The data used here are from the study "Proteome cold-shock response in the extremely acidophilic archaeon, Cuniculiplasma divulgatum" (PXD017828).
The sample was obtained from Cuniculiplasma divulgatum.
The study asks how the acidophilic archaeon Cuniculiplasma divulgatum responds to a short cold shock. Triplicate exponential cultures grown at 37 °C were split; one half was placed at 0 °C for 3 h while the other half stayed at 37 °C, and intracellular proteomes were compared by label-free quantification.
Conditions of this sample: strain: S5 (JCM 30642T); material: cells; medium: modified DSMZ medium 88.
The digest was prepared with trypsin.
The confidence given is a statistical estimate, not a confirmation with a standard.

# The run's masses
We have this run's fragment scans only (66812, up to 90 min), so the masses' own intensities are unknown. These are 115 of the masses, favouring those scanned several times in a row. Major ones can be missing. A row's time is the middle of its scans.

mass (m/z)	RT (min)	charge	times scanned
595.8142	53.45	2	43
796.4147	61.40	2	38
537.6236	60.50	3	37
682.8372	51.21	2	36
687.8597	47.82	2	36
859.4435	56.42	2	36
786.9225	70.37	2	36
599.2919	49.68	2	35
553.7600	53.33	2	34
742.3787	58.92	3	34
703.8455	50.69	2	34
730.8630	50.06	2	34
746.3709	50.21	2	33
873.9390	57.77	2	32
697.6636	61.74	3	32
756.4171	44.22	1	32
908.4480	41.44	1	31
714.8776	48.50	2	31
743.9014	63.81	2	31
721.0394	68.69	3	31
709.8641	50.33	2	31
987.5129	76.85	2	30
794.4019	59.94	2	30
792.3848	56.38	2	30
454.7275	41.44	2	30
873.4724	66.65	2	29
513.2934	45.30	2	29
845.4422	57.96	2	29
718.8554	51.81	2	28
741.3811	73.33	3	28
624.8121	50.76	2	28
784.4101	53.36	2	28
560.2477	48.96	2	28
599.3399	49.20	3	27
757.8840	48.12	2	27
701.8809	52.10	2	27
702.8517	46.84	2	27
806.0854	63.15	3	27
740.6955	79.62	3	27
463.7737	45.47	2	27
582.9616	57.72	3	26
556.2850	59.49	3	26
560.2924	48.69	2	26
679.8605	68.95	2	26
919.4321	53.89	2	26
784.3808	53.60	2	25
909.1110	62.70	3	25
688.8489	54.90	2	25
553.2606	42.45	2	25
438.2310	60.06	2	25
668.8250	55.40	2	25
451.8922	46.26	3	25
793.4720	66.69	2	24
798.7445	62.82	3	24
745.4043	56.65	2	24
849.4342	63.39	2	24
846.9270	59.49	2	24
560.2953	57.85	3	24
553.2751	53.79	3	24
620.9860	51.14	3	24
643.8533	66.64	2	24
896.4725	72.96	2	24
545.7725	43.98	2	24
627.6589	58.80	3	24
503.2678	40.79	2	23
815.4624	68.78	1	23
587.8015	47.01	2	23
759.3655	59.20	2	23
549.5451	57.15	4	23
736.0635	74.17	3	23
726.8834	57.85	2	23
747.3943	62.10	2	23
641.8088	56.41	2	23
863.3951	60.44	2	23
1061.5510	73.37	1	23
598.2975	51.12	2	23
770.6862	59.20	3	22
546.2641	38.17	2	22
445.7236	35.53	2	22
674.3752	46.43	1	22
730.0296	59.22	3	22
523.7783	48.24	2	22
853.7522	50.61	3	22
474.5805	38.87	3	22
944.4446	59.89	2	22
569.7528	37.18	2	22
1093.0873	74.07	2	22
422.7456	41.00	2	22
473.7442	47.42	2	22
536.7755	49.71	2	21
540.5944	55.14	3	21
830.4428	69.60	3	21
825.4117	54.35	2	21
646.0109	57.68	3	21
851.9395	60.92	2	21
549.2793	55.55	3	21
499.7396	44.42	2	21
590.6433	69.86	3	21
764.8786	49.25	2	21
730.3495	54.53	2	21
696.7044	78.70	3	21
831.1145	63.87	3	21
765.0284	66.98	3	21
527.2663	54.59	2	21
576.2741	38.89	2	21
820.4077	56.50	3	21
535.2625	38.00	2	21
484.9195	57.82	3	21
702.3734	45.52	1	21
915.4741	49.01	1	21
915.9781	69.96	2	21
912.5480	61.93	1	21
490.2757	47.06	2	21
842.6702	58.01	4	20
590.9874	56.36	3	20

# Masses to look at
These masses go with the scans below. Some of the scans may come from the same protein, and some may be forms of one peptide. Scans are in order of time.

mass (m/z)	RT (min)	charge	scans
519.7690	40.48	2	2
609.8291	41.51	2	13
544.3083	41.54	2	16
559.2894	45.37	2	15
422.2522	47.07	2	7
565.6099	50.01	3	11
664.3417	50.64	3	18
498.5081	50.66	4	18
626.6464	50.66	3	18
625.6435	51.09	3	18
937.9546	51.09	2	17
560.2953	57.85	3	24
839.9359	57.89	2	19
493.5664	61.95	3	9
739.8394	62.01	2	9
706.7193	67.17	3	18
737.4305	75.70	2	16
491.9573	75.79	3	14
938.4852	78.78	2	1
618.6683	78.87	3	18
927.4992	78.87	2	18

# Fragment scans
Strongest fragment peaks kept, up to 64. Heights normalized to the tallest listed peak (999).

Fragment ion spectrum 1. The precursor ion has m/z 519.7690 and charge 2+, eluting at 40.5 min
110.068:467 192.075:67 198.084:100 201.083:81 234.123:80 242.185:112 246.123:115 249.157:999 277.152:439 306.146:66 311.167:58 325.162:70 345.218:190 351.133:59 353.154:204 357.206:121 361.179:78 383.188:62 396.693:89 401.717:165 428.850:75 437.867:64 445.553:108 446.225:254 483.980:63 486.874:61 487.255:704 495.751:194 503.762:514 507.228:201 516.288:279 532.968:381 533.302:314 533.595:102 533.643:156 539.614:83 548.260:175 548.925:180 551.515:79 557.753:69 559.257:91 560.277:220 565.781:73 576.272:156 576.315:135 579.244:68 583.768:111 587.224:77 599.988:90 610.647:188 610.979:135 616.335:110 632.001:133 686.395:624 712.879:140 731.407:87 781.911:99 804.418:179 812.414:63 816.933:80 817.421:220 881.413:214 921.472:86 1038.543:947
Leading candidate: unassigned

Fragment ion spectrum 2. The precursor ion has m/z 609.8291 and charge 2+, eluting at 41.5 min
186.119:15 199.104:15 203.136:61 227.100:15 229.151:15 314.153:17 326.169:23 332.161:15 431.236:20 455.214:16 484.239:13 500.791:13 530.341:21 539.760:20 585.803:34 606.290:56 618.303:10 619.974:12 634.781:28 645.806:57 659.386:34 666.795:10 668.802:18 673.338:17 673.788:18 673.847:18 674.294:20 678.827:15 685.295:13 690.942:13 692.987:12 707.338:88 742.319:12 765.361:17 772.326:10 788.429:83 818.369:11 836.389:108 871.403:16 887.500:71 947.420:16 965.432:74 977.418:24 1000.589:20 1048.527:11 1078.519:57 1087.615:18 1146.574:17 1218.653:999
Leading candidate: MSLVEEGAVKR
Confidence in the match: 0.90
Other candidates: n/a
Fragment ions: y5 = 530.341, y6 = 659.386, y7 = 788.429, y8 = 887.500, y9 = 1000.589, y9++ = 500.791, y10 = 1087.615, b3 = 332.161, b4 = 431.236, b3-H2O = 314.153, parent = 1218.653

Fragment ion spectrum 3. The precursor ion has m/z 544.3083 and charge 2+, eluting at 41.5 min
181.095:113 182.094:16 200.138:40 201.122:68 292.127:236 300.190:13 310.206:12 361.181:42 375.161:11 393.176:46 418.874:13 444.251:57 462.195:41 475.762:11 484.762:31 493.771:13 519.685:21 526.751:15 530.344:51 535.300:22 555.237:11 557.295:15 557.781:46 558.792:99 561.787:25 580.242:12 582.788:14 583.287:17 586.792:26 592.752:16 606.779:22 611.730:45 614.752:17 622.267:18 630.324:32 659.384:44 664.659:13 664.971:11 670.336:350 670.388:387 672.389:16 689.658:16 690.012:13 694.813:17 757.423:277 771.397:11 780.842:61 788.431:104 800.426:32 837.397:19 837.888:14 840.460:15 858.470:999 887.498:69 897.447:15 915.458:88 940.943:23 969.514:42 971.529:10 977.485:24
Compared with scan 2, this peptide measures about 131.04 Da lighter. The peaks in common include that scan's y5, y6, y7 and y8. Shifted by that mass: scan 2's b3 to 201.122 (b2 here), b4 to 300.190 (b3 here).
Leading candidate: SLVEEGAVKR
Confidence in the match: 0.60
Other candidates: anything else [0.40]
Fragment ions: y5 = 530.344, y6 = 659.384, y7 = 788.431, y8 = 887.498, y8++ = 444.251, b2 = 201.122, b3 = 300.190, y7-NH3 = 771.397, parent-H2O++ = 535.300

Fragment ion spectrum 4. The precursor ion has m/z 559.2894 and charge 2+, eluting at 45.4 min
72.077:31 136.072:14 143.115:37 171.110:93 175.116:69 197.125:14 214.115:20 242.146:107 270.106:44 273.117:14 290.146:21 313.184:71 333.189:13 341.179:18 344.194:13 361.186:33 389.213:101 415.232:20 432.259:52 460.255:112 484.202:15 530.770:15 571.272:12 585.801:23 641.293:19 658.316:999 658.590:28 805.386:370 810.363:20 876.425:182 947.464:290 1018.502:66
Leading candidate: VAAAFPGDVDR
Confidence in the match: 0.90
Other candidates: n/a
Fragment ions: y1 = 175.116, y2 = 290.146, y3 = 389.213, y6 = 658.316, y7 = 805.386, y8 = 876.425, y9 = 947.464, y10 = 1018.502, b2 = 171.110, b3 = 242.146, b4 = 313.184, b5 = 460.255, y2-NH3 = 273.117, y6-NH3 = 641.293, a5 = 432.259, internal AAAF = 361.186, internal PGDVD = 484.202

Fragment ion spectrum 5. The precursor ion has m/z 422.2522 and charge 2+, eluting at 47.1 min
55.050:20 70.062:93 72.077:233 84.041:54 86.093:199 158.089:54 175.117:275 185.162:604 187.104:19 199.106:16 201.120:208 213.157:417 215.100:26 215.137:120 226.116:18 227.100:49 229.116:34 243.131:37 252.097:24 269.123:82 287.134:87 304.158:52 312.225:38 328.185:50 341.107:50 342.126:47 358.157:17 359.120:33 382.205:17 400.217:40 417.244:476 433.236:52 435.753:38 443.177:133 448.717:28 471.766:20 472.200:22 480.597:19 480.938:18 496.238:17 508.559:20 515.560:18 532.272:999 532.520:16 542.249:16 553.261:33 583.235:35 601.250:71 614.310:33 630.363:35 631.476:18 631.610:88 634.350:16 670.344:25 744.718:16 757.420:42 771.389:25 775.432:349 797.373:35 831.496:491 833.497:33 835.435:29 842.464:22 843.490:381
Leading candidate: VLVDLER
Confidence in the match: 0.80
Other candidates: anything else [0.20]
Fragment ions: y1 = 175.117, y2 = 304.158, y3 = 417.244, y4 = 532.272, b2 = 213.157, b3 = 312.225, y1-NH3 = 158.089, y2-NH3 = 287.134, y3-NH3 = 400.217, y5-NH3 = 614.310, a2 = 185.162, parent = 843.490, internal DL-CO = 201.120, internal VD = 215.100, internal LE-CO = 215.137, internal DL = 229.116, internal LE = 243.131, internal LVD = 328.185, internal DLE = 358.157, imm L/I = 86.093

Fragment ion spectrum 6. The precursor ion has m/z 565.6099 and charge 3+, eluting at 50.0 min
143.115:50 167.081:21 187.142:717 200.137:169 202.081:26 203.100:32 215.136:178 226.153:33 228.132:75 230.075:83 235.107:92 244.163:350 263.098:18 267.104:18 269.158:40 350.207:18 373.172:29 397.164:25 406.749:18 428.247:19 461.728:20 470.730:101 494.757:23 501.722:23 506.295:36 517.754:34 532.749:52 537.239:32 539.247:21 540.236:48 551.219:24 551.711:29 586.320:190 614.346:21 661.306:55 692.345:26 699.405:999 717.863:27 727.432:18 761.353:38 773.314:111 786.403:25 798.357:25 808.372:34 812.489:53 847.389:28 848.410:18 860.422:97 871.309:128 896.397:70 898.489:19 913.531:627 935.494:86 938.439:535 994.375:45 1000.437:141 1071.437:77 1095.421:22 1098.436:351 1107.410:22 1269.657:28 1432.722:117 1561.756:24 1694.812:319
Leading candidate: DFYELEPHKFQNK
Confidence in the match: 0.90
Other candidates: n/a
Fragment ions: y7 = 898.489, y10 = 1269.657, y11 = 1432.722, b2 = 263.098, y12-H2O = 1561.756, a2 = 235.107, parent = 1694.812

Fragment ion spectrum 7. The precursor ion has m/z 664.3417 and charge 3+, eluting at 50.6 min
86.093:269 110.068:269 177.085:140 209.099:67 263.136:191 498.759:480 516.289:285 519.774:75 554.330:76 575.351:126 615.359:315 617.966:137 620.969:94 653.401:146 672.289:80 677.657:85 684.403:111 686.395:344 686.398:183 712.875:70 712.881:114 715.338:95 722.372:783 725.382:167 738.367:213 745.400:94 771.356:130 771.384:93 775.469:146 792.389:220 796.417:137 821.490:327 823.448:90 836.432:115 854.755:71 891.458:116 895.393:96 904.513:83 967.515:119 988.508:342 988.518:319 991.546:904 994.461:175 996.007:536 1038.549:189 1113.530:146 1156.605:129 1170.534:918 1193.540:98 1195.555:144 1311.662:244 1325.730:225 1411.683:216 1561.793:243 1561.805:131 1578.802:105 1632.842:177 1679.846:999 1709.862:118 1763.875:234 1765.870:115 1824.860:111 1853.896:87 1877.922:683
Leading candidate: INMAHLC(cam)IAGSHAVNGVAR
Confidence in the match: 0.99
Other candidates: n/a
Fragment ions: y5 = 516.289, y6 = 615.359, y7 = 686.395, y8 = 823.448, y10 = 967.515, y11 = 1038.549, y11++ = 519.774, y13 = 1311.662, y14++ = 712.875, y15 = 1561.805, y16 = 1632.842, y17 = 1763.875, y18 = 1877.922, b14++ = 738.367, parent++ = 996.007

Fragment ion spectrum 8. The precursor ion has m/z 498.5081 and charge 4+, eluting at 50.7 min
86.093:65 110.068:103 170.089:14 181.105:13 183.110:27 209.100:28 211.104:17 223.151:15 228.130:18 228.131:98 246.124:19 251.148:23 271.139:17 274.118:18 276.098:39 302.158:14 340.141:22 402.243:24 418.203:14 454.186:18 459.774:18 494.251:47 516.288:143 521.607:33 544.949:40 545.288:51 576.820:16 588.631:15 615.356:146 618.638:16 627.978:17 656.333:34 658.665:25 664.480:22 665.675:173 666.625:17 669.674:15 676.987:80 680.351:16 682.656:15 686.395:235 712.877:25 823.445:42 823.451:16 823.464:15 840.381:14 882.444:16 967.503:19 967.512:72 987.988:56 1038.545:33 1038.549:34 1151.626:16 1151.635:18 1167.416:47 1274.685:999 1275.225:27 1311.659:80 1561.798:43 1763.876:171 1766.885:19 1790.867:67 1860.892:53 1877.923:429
The same neutral mass as scan 7, in a different charge state and at about the same time. The peaks in common include scan 7's y8, y10, y11, y13, y14++, y15, y17 and y18.
Leading candidate: INMAHLC(cam)IAGSHAVNGVAR
Confidence in the match: 0.99
Other candidates: n/a
Fragment ions: y4 = 402.243, y5 = 516.288, y6 = 615.356, y7 = 686.395, y8 = 823.451, y10 = 967.503, y11 = 1038.545, y12 = 1151.626, y13 = 1311.659, y13++ = 656.333, y14++ = 712.877, y15 = 1561.798, y16+++ = 544.949, y17 = 1763.876, y17++ = 882.444, y17+++ = 588.631, y18 = 1877.923, b2 = 228.131, b6 = 680.351, b7 = 840.381, y18-NH3 = 1860.892, b2-NH3 = 211.104, parent-NH3++++ = 494.251, internal HL = 251.148, internal VNG = 271.139, internal MAH = 340.141, internal NMAH = 454.186, y16+++ M+1 = 545.288

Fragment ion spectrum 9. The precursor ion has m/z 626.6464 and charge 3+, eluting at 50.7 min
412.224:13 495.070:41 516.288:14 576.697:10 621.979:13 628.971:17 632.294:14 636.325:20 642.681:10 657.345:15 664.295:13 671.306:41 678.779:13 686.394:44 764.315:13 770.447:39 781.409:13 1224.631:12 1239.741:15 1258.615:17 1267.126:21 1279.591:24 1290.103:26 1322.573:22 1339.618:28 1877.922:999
Leading candidate: NMAHLC(cam)IAGSHAVNGVAR
Confidence in the match: 0.90
Other candidates: n/a
Fragment ions: y5 = 516.288, y7 = 686.394, y8++ = 412.224, y15++ = 781.409, b12++ = 632.294, parent = 1877.922

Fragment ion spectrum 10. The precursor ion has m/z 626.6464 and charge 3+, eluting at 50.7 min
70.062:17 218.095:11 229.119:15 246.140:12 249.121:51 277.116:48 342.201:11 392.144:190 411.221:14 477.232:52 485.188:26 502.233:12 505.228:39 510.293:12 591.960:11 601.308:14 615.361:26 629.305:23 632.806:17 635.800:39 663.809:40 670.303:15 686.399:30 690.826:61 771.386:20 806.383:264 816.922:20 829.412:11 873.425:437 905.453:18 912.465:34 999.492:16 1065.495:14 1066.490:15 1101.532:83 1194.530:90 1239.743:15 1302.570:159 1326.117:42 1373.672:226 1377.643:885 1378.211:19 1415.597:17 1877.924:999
Leading candidate: NMAHLC(cam)IAGSHAVNGVAR
Confidence in the match: 0.60
Other candidates: anything else [0.40]
Fragment ions: y6 = 615.361, y7 = 686.399, y16++ = 816.922, y17-H2O++ = 873.425, a2 = 218.095, parent = 1877.924

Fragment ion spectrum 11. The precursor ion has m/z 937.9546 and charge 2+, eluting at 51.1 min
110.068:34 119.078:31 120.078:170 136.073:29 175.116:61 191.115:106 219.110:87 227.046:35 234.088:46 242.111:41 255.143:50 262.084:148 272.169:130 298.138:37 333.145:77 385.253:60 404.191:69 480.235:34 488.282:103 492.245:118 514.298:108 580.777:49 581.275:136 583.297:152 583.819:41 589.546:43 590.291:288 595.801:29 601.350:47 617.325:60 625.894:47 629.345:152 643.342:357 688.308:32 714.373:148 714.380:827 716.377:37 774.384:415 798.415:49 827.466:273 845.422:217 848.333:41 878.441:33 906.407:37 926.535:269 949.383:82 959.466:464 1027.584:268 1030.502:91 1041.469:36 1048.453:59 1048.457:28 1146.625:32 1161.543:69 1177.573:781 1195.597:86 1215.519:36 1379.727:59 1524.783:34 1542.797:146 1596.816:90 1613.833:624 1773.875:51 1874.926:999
Leading candidate: TC(cam)AYTNHTVLPEALER
Confidence in the match: 0.99
Other candidates: n/a
Fragment ions: y1 = 175.116, y4 = 488.282, y5 = 617.325, y6 = 714.380, y7 = 827.466, y8 = 926.535, y9 = 1027.584, y9++ = 514.298, y12 = 1379.727, y13 = 1542.797, y14 = 1613.833, y15 = 1773.875, b2 = 262.084, b7 = 848.333, b8 = 949.383, b9 = 1048.453, b10 = 1161.543, b10++ = 581.275, y10-H2O = 1146.625, y13-H2O = 1524.783, y14-NH3 = 1596.816, y14-H2O++ = 798.415, y15-H2O++ = 878.441, a2 = 234.088, internal PEA = 298.138, imm Y = 136.073

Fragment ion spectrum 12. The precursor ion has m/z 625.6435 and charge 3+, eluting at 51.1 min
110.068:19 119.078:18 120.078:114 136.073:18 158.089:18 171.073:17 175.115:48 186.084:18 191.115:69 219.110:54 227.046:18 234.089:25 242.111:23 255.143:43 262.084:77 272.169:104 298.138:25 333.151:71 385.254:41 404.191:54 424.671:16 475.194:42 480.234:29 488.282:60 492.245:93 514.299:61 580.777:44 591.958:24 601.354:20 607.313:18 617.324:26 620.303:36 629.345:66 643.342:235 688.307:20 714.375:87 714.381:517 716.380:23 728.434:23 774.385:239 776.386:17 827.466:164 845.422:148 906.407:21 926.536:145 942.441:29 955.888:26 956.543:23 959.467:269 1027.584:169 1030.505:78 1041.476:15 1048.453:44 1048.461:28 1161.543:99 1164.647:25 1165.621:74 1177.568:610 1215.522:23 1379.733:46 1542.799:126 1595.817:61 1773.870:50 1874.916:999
The same neutral mass as scan 11, at another charge and at about the same time. Recurring here: scan 11's y6, y7, y8, y9, y9++, y12, y13 and y15.
Leading candidate: TC(cam)AYTNHTVLPEALER
Confidence in the match: 0.99
Other candidates: n/a
Fragment ions: y4 = 488.282, y5 = 617.324, y6 = 714.381, y7 = 827.466, y8 = 926.536, y9 = 1027.584, y9++ = 514.299, y10 = 1164.647, y12 = 1379.733, y13 = 1542.799, y15 = 1773.870, y15+++ = 591.958, b2 = 262.084, b7++ = 424.671, b8++ = 475.194, b9 = 1048.453, b10 = 1161.543, y1-NH3 = 158.089, y14-H2O = 1595.817, a2 = 234.089, parent = 1874.916

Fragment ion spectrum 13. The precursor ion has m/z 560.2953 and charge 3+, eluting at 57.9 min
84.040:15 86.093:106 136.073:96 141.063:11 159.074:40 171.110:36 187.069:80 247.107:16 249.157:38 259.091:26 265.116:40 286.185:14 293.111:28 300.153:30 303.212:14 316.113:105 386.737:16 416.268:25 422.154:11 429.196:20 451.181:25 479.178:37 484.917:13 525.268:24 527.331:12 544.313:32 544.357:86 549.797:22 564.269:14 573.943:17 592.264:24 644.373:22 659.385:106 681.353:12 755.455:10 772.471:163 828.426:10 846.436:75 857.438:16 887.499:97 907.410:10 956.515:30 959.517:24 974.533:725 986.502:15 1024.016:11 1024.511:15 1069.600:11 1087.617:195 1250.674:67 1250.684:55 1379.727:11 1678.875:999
Leading candidate: IGEEYISDLDQLRK
Confidence in the match: 0.99
Other candidates: n/a
Fragment ions: y2 = 303.212, y4 = 544.357, y5 = 659.385, y6 = 772.471, y6++ = 386.737, y7 = 887.499, y8 = 974.533, y9 = 1087.617, y9++ = 544.313, y10 = 1250.674, y11 = 1379.727, b2 = 171.110, b3 = 300.153, b4 = 429.196, b5 = 592.264, b8 = 907.410, y2-NH3 = 286.185, y4-NH3 = 527.331, y6-NH3 = 755.455, y8-H2O = 956.515, y9-H2O = 1069.600, y11-H2O++ = 681.353, a5 = 564.269, parent = 1678.875, internal EE = 259.091, internal GEE = 316.113, internal GEEY = 479.178, imm Y = 136.073

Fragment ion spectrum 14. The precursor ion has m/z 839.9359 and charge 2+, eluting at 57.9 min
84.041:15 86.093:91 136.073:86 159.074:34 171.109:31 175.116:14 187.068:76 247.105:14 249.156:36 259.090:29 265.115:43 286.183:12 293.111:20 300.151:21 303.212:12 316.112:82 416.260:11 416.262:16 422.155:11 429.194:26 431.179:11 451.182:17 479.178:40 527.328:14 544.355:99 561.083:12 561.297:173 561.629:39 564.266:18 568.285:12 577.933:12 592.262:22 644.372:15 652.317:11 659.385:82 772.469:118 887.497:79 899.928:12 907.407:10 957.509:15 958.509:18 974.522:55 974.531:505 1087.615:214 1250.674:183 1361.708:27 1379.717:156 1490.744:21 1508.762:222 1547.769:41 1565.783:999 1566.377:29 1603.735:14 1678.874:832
The same neutral mass as scan 13, at another charge and at about the same time. Shared peaks include scan 13's y4, y5, y6, y7, y8, y9, y10 and y11.
Leading candidate: IGEEYISDLDQLRK
Confidence in the match: 0.99
Other candidates: n/a
Fragment ions: y2 = 303.212, y4 = 544.355, y5 = 659.385, y6 = 772.469, y7 = 887.497, y8 = 974.522, y9 = 1087.615, y10 = 1250.674, y11 = 1379.717, y12 = 1508.762, y13 = 1565.783, b2 = 171.109, b3 = 300.151, b4 = 429.194, b5 = 592.262, b8 = 907.407, y2-NH3 = 286.183, y4-NH3 = 527.328, y8-NH3 = 957.509, y11-H2O = 1361.708, y12-H2O = 1490.744, y13-H2O = 1547.769, a5 = 564.266, parent = 1678.874, internal EY = 293.111, internal GEE = 316.112, internal EEY = 422.155, internal SDLD = 431.179, internal GEEY = 479.178, imm Y = 136.073, y8-NH3 M+1 = 958.509

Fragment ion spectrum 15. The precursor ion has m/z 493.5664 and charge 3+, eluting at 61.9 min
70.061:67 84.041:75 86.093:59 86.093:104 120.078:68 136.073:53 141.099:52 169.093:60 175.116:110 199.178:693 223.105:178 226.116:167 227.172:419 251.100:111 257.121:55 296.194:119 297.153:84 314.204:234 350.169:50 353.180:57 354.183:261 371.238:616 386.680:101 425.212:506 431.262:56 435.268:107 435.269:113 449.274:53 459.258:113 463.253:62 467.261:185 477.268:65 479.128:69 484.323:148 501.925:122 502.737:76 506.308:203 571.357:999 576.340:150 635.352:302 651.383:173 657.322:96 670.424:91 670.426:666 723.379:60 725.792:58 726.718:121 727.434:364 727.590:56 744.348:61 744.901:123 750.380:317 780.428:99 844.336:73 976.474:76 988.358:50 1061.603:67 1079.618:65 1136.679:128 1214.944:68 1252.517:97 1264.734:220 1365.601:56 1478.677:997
Leading candidate: LLSYVDDEAFIR plus a calcium ion in place of two protons (+37.947 Da), site not determined
Confidence in the match: 0.90
Other candidates: n/a
Fragment ions: y1 = 175.116, y3 = 435.269, y4 = 506.308, y5 = 635.352, y6 = 750.380, y10 = 1252.517, y11 = 1365.601, b2 = 227.172, b3 = 314.204, b4 = 477.268, b5 = 576.340, b7 = 844.336, b3-H2O = 296.194, b4-H2O = 459.258, a2 = 199.178, a4 = 449.274, parent = 1478.677, internal SYV = 350.169, internal LSYV = 463.253

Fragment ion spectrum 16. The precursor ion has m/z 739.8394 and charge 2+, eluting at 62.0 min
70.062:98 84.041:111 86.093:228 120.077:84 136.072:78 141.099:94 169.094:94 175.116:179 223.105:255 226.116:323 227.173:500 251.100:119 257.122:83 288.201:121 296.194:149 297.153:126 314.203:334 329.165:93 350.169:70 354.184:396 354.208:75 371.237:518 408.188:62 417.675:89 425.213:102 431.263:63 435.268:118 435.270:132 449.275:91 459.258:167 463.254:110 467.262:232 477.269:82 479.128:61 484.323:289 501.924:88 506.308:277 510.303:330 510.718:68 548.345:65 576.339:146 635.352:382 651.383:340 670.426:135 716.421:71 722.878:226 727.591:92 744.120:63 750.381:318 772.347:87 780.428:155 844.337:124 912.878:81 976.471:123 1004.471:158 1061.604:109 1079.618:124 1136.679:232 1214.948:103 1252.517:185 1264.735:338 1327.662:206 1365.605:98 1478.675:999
The same neutral mass as scan 15, in a different charge state and at about the same time. Recurring here: that scan's b7, y1, y3, y4, y5, y6, y10 and y11.
Leading candidate: LLSYVDDEAFIR, carrying a calcium ion in place of two protons (+37.947 Da) at an undetermined site
Confidence in the match: 0.90
Other candidates: n/a
Fragment ions: y1 = 175.116, y2 = 288.201, y3 = 435.270, y4 = 506.308, y5 = 635.352, y6 = 750.381, y10 = 1252.517, y11 = 1365.605, b2 = 227.173, b3 = 314.203, b4 = 477.269, b5 = 576.339, b7 = 844.337, b3-H2O = 296.194, b4-H2O = 459.258, a4 = 449.275, a5 = 548.345, parent = 1478.675, internal SYV = 350.169, internal LSYV = 463.254

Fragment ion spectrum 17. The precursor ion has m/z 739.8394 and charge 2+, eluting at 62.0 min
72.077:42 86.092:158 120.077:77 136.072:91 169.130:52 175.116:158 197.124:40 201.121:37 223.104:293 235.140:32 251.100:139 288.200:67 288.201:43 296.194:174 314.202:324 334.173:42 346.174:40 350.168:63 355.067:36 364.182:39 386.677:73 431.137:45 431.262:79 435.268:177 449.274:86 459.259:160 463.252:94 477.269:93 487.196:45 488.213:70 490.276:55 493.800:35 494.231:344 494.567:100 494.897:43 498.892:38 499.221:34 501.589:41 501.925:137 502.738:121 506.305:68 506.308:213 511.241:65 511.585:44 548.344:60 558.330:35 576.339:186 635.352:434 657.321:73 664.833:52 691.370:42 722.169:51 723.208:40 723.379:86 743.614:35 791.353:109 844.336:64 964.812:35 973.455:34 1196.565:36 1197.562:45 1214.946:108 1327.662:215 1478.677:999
The same precursor as scan 16 and at about the same time. A modification may sit on another residue here, which would move the fragments between the two sites. Recurring here: scan 16's b4, b5, b7, y1, y2, y3, y4 and y5.
Leading candidate: LLSYVDDEAFIR with a calcium ion in place of two protons (+37.947 Da); the site is not settled
Confidence in the match: 0.90
Other candidates: n/a
Fragment ions: y1 = 175.116, y2 = 288.201, y3 = 435.268, y4 = 506.308, y5 = 635.352, b3 = 314.202, b4 = 477.269, b5 = 576.339, b6 = 691.370, b7 = 844.336, b3-H2O = 296.194, b4-H2O = 459.259, b5-H2O = 558.330, a4 = 449.274, a5 = 548.344, parent = 1478.677, internal SYV = 350.168, internal LSYV = 463.252

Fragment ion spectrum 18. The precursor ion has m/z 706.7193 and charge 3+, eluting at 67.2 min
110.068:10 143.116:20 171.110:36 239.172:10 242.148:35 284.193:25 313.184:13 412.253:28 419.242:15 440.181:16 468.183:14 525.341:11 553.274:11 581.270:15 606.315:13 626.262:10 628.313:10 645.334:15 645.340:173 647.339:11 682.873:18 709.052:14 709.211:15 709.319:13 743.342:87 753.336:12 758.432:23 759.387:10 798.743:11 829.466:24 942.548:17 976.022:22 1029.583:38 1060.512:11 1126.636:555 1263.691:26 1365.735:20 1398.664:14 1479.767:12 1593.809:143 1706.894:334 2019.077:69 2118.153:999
Leading candidate: VAIQLNDTHPSLAIPELMR
Confidence in the match: 0.99
Other candidates: n/a
Fragment ions: y3 = 419.242, y5 = 645.340, y6 = 758.432, y7 = 829.466, y8 = 942.548, y9 = 1029.583, y10 = 1126.636, y11 = 1263.691, y12++ = 682.873, y13 = 1479.767, y14 = 1593.809, y15 = 1706.894, y18 = 2019.077, b4 = 412.253, b5 = 525.341, y5-NH3 = 628.313, a2 = 143.116, parent = 2118.153, internal NDTH = 468.183

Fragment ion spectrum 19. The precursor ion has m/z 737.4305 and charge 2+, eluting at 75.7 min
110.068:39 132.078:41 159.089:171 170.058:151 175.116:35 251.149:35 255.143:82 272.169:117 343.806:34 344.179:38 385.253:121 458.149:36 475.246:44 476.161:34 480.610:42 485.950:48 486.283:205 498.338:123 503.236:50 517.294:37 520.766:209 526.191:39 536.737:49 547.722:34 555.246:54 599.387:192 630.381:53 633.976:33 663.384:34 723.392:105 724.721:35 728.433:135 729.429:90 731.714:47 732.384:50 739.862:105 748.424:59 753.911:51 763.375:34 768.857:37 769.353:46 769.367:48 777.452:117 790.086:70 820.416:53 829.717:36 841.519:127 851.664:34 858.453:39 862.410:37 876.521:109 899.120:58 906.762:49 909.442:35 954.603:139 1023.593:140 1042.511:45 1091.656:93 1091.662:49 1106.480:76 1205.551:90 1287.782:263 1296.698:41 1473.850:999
Leading candidate: WPVHLLETLLPR
Confidence in the match: 0.99
Other candidates: n/a
Fragment ions: y1 = 175.116, y2 = 272.169, y3 = 385.253, y4 = 498.338, y5 = 599.387, y6 = 728.433, y7 = 841.519, y8 = 954.603, y9 = 1091.656, y11 = 1287.782, y2-NH3 = 255.143, parent = 1473.850, internal LET = 344.179, imm W = 159.089

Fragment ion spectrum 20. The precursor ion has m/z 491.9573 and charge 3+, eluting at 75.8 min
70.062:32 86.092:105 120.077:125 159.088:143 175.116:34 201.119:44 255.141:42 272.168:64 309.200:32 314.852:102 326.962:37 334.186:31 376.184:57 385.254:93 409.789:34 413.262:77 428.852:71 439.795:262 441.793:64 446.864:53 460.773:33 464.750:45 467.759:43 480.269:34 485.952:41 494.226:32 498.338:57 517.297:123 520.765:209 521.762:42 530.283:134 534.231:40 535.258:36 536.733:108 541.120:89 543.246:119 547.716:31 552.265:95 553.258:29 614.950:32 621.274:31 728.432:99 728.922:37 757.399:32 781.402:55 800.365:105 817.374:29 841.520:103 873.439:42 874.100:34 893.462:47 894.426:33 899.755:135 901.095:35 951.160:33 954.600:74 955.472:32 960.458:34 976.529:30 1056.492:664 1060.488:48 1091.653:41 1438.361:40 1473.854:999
Same neutral mass as scan 19, in a different charge state and at about the same time. Recurring here: that scan's y1, y2, y3, y4, y6, y7, y8 and y9.
Leading candidate: WPVHLLETLLPR
Confidence in the match: 0.90
Other candidates: n/a
Fragment ions: y1 = 175.116, y2 = 272.168, y3 = 385.254, y4 = 498.338, y6 = 728.432, y7 = 841.520, y8 = 954.600, y9 = 1091.653, b8 = 976.529, y2-NH3 = 255.141, parent-H2O+++ = 485.952, parent = 1473.854

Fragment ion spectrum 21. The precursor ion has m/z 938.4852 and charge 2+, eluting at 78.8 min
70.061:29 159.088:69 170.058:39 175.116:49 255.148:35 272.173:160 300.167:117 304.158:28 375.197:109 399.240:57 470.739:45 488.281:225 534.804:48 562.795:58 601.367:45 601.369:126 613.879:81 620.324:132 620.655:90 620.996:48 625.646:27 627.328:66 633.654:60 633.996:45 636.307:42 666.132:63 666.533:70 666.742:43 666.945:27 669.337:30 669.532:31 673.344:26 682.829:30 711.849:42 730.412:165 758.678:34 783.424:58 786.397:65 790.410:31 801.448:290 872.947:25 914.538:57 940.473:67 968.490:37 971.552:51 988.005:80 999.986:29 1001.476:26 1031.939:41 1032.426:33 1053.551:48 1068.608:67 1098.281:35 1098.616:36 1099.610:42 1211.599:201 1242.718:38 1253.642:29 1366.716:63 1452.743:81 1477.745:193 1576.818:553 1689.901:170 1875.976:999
Leading candidate: not identified

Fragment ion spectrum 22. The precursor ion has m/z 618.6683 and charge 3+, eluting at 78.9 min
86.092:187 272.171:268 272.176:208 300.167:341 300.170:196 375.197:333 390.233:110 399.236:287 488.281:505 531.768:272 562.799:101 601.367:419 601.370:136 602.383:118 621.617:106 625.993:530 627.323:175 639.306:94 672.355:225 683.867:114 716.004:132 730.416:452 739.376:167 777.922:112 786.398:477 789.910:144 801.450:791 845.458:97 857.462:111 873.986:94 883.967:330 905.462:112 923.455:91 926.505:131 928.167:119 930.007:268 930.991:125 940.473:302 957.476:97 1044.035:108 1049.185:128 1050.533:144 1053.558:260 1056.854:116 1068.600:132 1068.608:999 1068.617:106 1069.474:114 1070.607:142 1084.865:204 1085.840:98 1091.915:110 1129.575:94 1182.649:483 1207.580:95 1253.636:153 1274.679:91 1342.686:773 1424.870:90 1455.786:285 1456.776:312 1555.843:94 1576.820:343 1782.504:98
Leading candidate: WLVLC(cam)NPGLAEIIAER
Confidence in the match: 0.99
Other candidates: n/a
Fragment ions: y3 = 375.197, y4 = 488.281, y5 = 601.367, y6 = 730.416, y7 = 801.450, y10 = 1068.608, y11 = 1182.649, y12 = 1342.686, y13 = 1455.786, y14++ = 777.922, b2 = 300.170, b3 = 399.236, b5 = 672.355, b6 = 786.398, b8 = 940.473, b9 = 1053.558, b11 = 1253.636, b8-NH3 = 923.455, a2 = 272.176

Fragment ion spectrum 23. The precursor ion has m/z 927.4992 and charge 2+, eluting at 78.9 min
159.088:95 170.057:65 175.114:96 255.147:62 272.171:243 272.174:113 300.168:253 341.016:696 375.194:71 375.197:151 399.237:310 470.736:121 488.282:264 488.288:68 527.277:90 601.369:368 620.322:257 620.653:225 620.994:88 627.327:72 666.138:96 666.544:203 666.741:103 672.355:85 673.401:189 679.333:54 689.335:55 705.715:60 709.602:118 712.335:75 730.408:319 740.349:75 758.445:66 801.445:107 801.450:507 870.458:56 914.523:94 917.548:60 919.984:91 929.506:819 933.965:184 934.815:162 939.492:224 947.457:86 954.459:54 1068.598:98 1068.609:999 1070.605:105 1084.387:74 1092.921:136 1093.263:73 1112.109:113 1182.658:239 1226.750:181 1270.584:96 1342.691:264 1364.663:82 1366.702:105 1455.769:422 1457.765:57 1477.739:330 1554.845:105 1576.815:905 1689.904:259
The same neutral mass as scan 22, at another charge and at about the same time. Recurring here: scan 22's y4, y5, y6, y7, y10, y11, y12 and y13.
Leading candidate: WLVLC(cam)NPGLAEIIAER
Confidence in the match: 0.99
Other candidates: n/a
Fragment ions: y3 = 375.197, y4 = 488.282, y5 = 601.369, y6 = 730.408, y7 = 801.445, y8 = 914.523, y10 = 1068.609, y11 = 1182.658, y12 = 1342.691, y13 = 1455.769, y14 = 1554.845, b2 = 300.168, b3 = 399.237, b5 = 672.355, b12 = 1366.702, a2 = 272.174

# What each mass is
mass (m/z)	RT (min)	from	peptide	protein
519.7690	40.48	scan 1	unknown	-
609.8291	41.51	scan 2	MSLVEEGAVKR	PYGM of Oryctolagus cuniculus, a contaminant
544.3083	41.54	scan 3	SLVEEGAVKR (uncertain)	PYGM of Oryctolagus cuniculus, a contaminant, if the peptide is right
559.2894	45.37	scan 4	VAAAFPGDVDR	PYGM of Oryctolagus cuniculus, a contaminant
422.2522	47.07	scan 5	VLVDLER (uncertain)	PYGM of Oryctolagus cuniculus, a contaminant, if the peptide is right
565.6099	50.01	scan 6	DFYELEPHKFQNK	PYGM of Oryctolagus cuniculus, a contaminant
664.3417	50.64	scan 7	INMAHLC(cam)IAGSHAVNGVAR	PYGM of Oryctolagus cuniculus, a contaminant
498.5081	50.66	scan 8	INMAHLC(cam)IAGSHAVNGVAR	PYGM of Oryctolagus cuniculus, a contaminant
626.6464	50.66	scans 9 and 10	NMAHLC(cam)IAGSHAVNGVAR	PYGM of Oryctolagus cuniculus, a contaminant
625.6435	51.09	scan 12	TC(cam)AYTNHTVLPEALER	PYGM of Oryctolagus cuniculus, a contaminant
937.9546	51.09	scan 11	TC(cam)AYTNHTVLPEALER	PYGM of Oryctolagus cuniculus, a contaminant
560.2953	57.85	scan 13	IGEEYISDLDQLRK	PYGM of Oryctolagus cuniculus, a contaminant
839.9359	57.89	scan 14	IGEEYISDLDQLRK	PYGM of Oryctolagus cuniculus, a contaminant
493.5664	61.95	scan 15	LLSYVDDEAFIR, carrying a calcium ion in place of two protons (+37.947 Da) at an undetermined site	PYGM of Oryctolagus cuniculus, a contaminant
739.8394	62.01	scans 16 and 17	LLSYVDDEAFIR with a calcium ion in place of two protons (+37.947 Da); the site is not settled	PYGM of Oryctolagus cuniculus, a contaminant
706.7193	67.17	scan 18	VAIQLNDTHPSLAIPELMR	PYGM of Oryctolagus cuniculus, a contaminant
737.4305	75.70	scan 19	WPVHLLETLLPR	PYGM of Oryctolagus cuniculus, a contaminant
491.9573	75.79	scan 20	WPVHLLETLLPR	PYGM of Oryctolagus cuniculus, a contaminant
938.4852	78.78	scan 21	unknown	-
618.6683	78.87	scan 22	WLVLC(cam)NPGLAEIIAER	PYGM of Oryctolagus cuniculus, a contaminant
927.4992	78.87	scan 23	WLVLC(cam)NPGLAEIIAER	PYGM of Oryctolagus cuniculus, a contaminant

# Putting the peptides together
- Scans 2, 4, 6, 7, 8, 9, 11, 12, 13, 14, 15, 16, 17, 18, 19, 20, 22 and 23: 11 peptides of Glycogen phosphorylase, muscle form (PYGM, P00489, Oryctolagus cuniculus), a common contaminant. These scans cover residues 334-352, 372-399, 415-425, 429-458, 471-483 and 492-533 of its 843 residues. Scans 3, 5 and 10 may belong here too.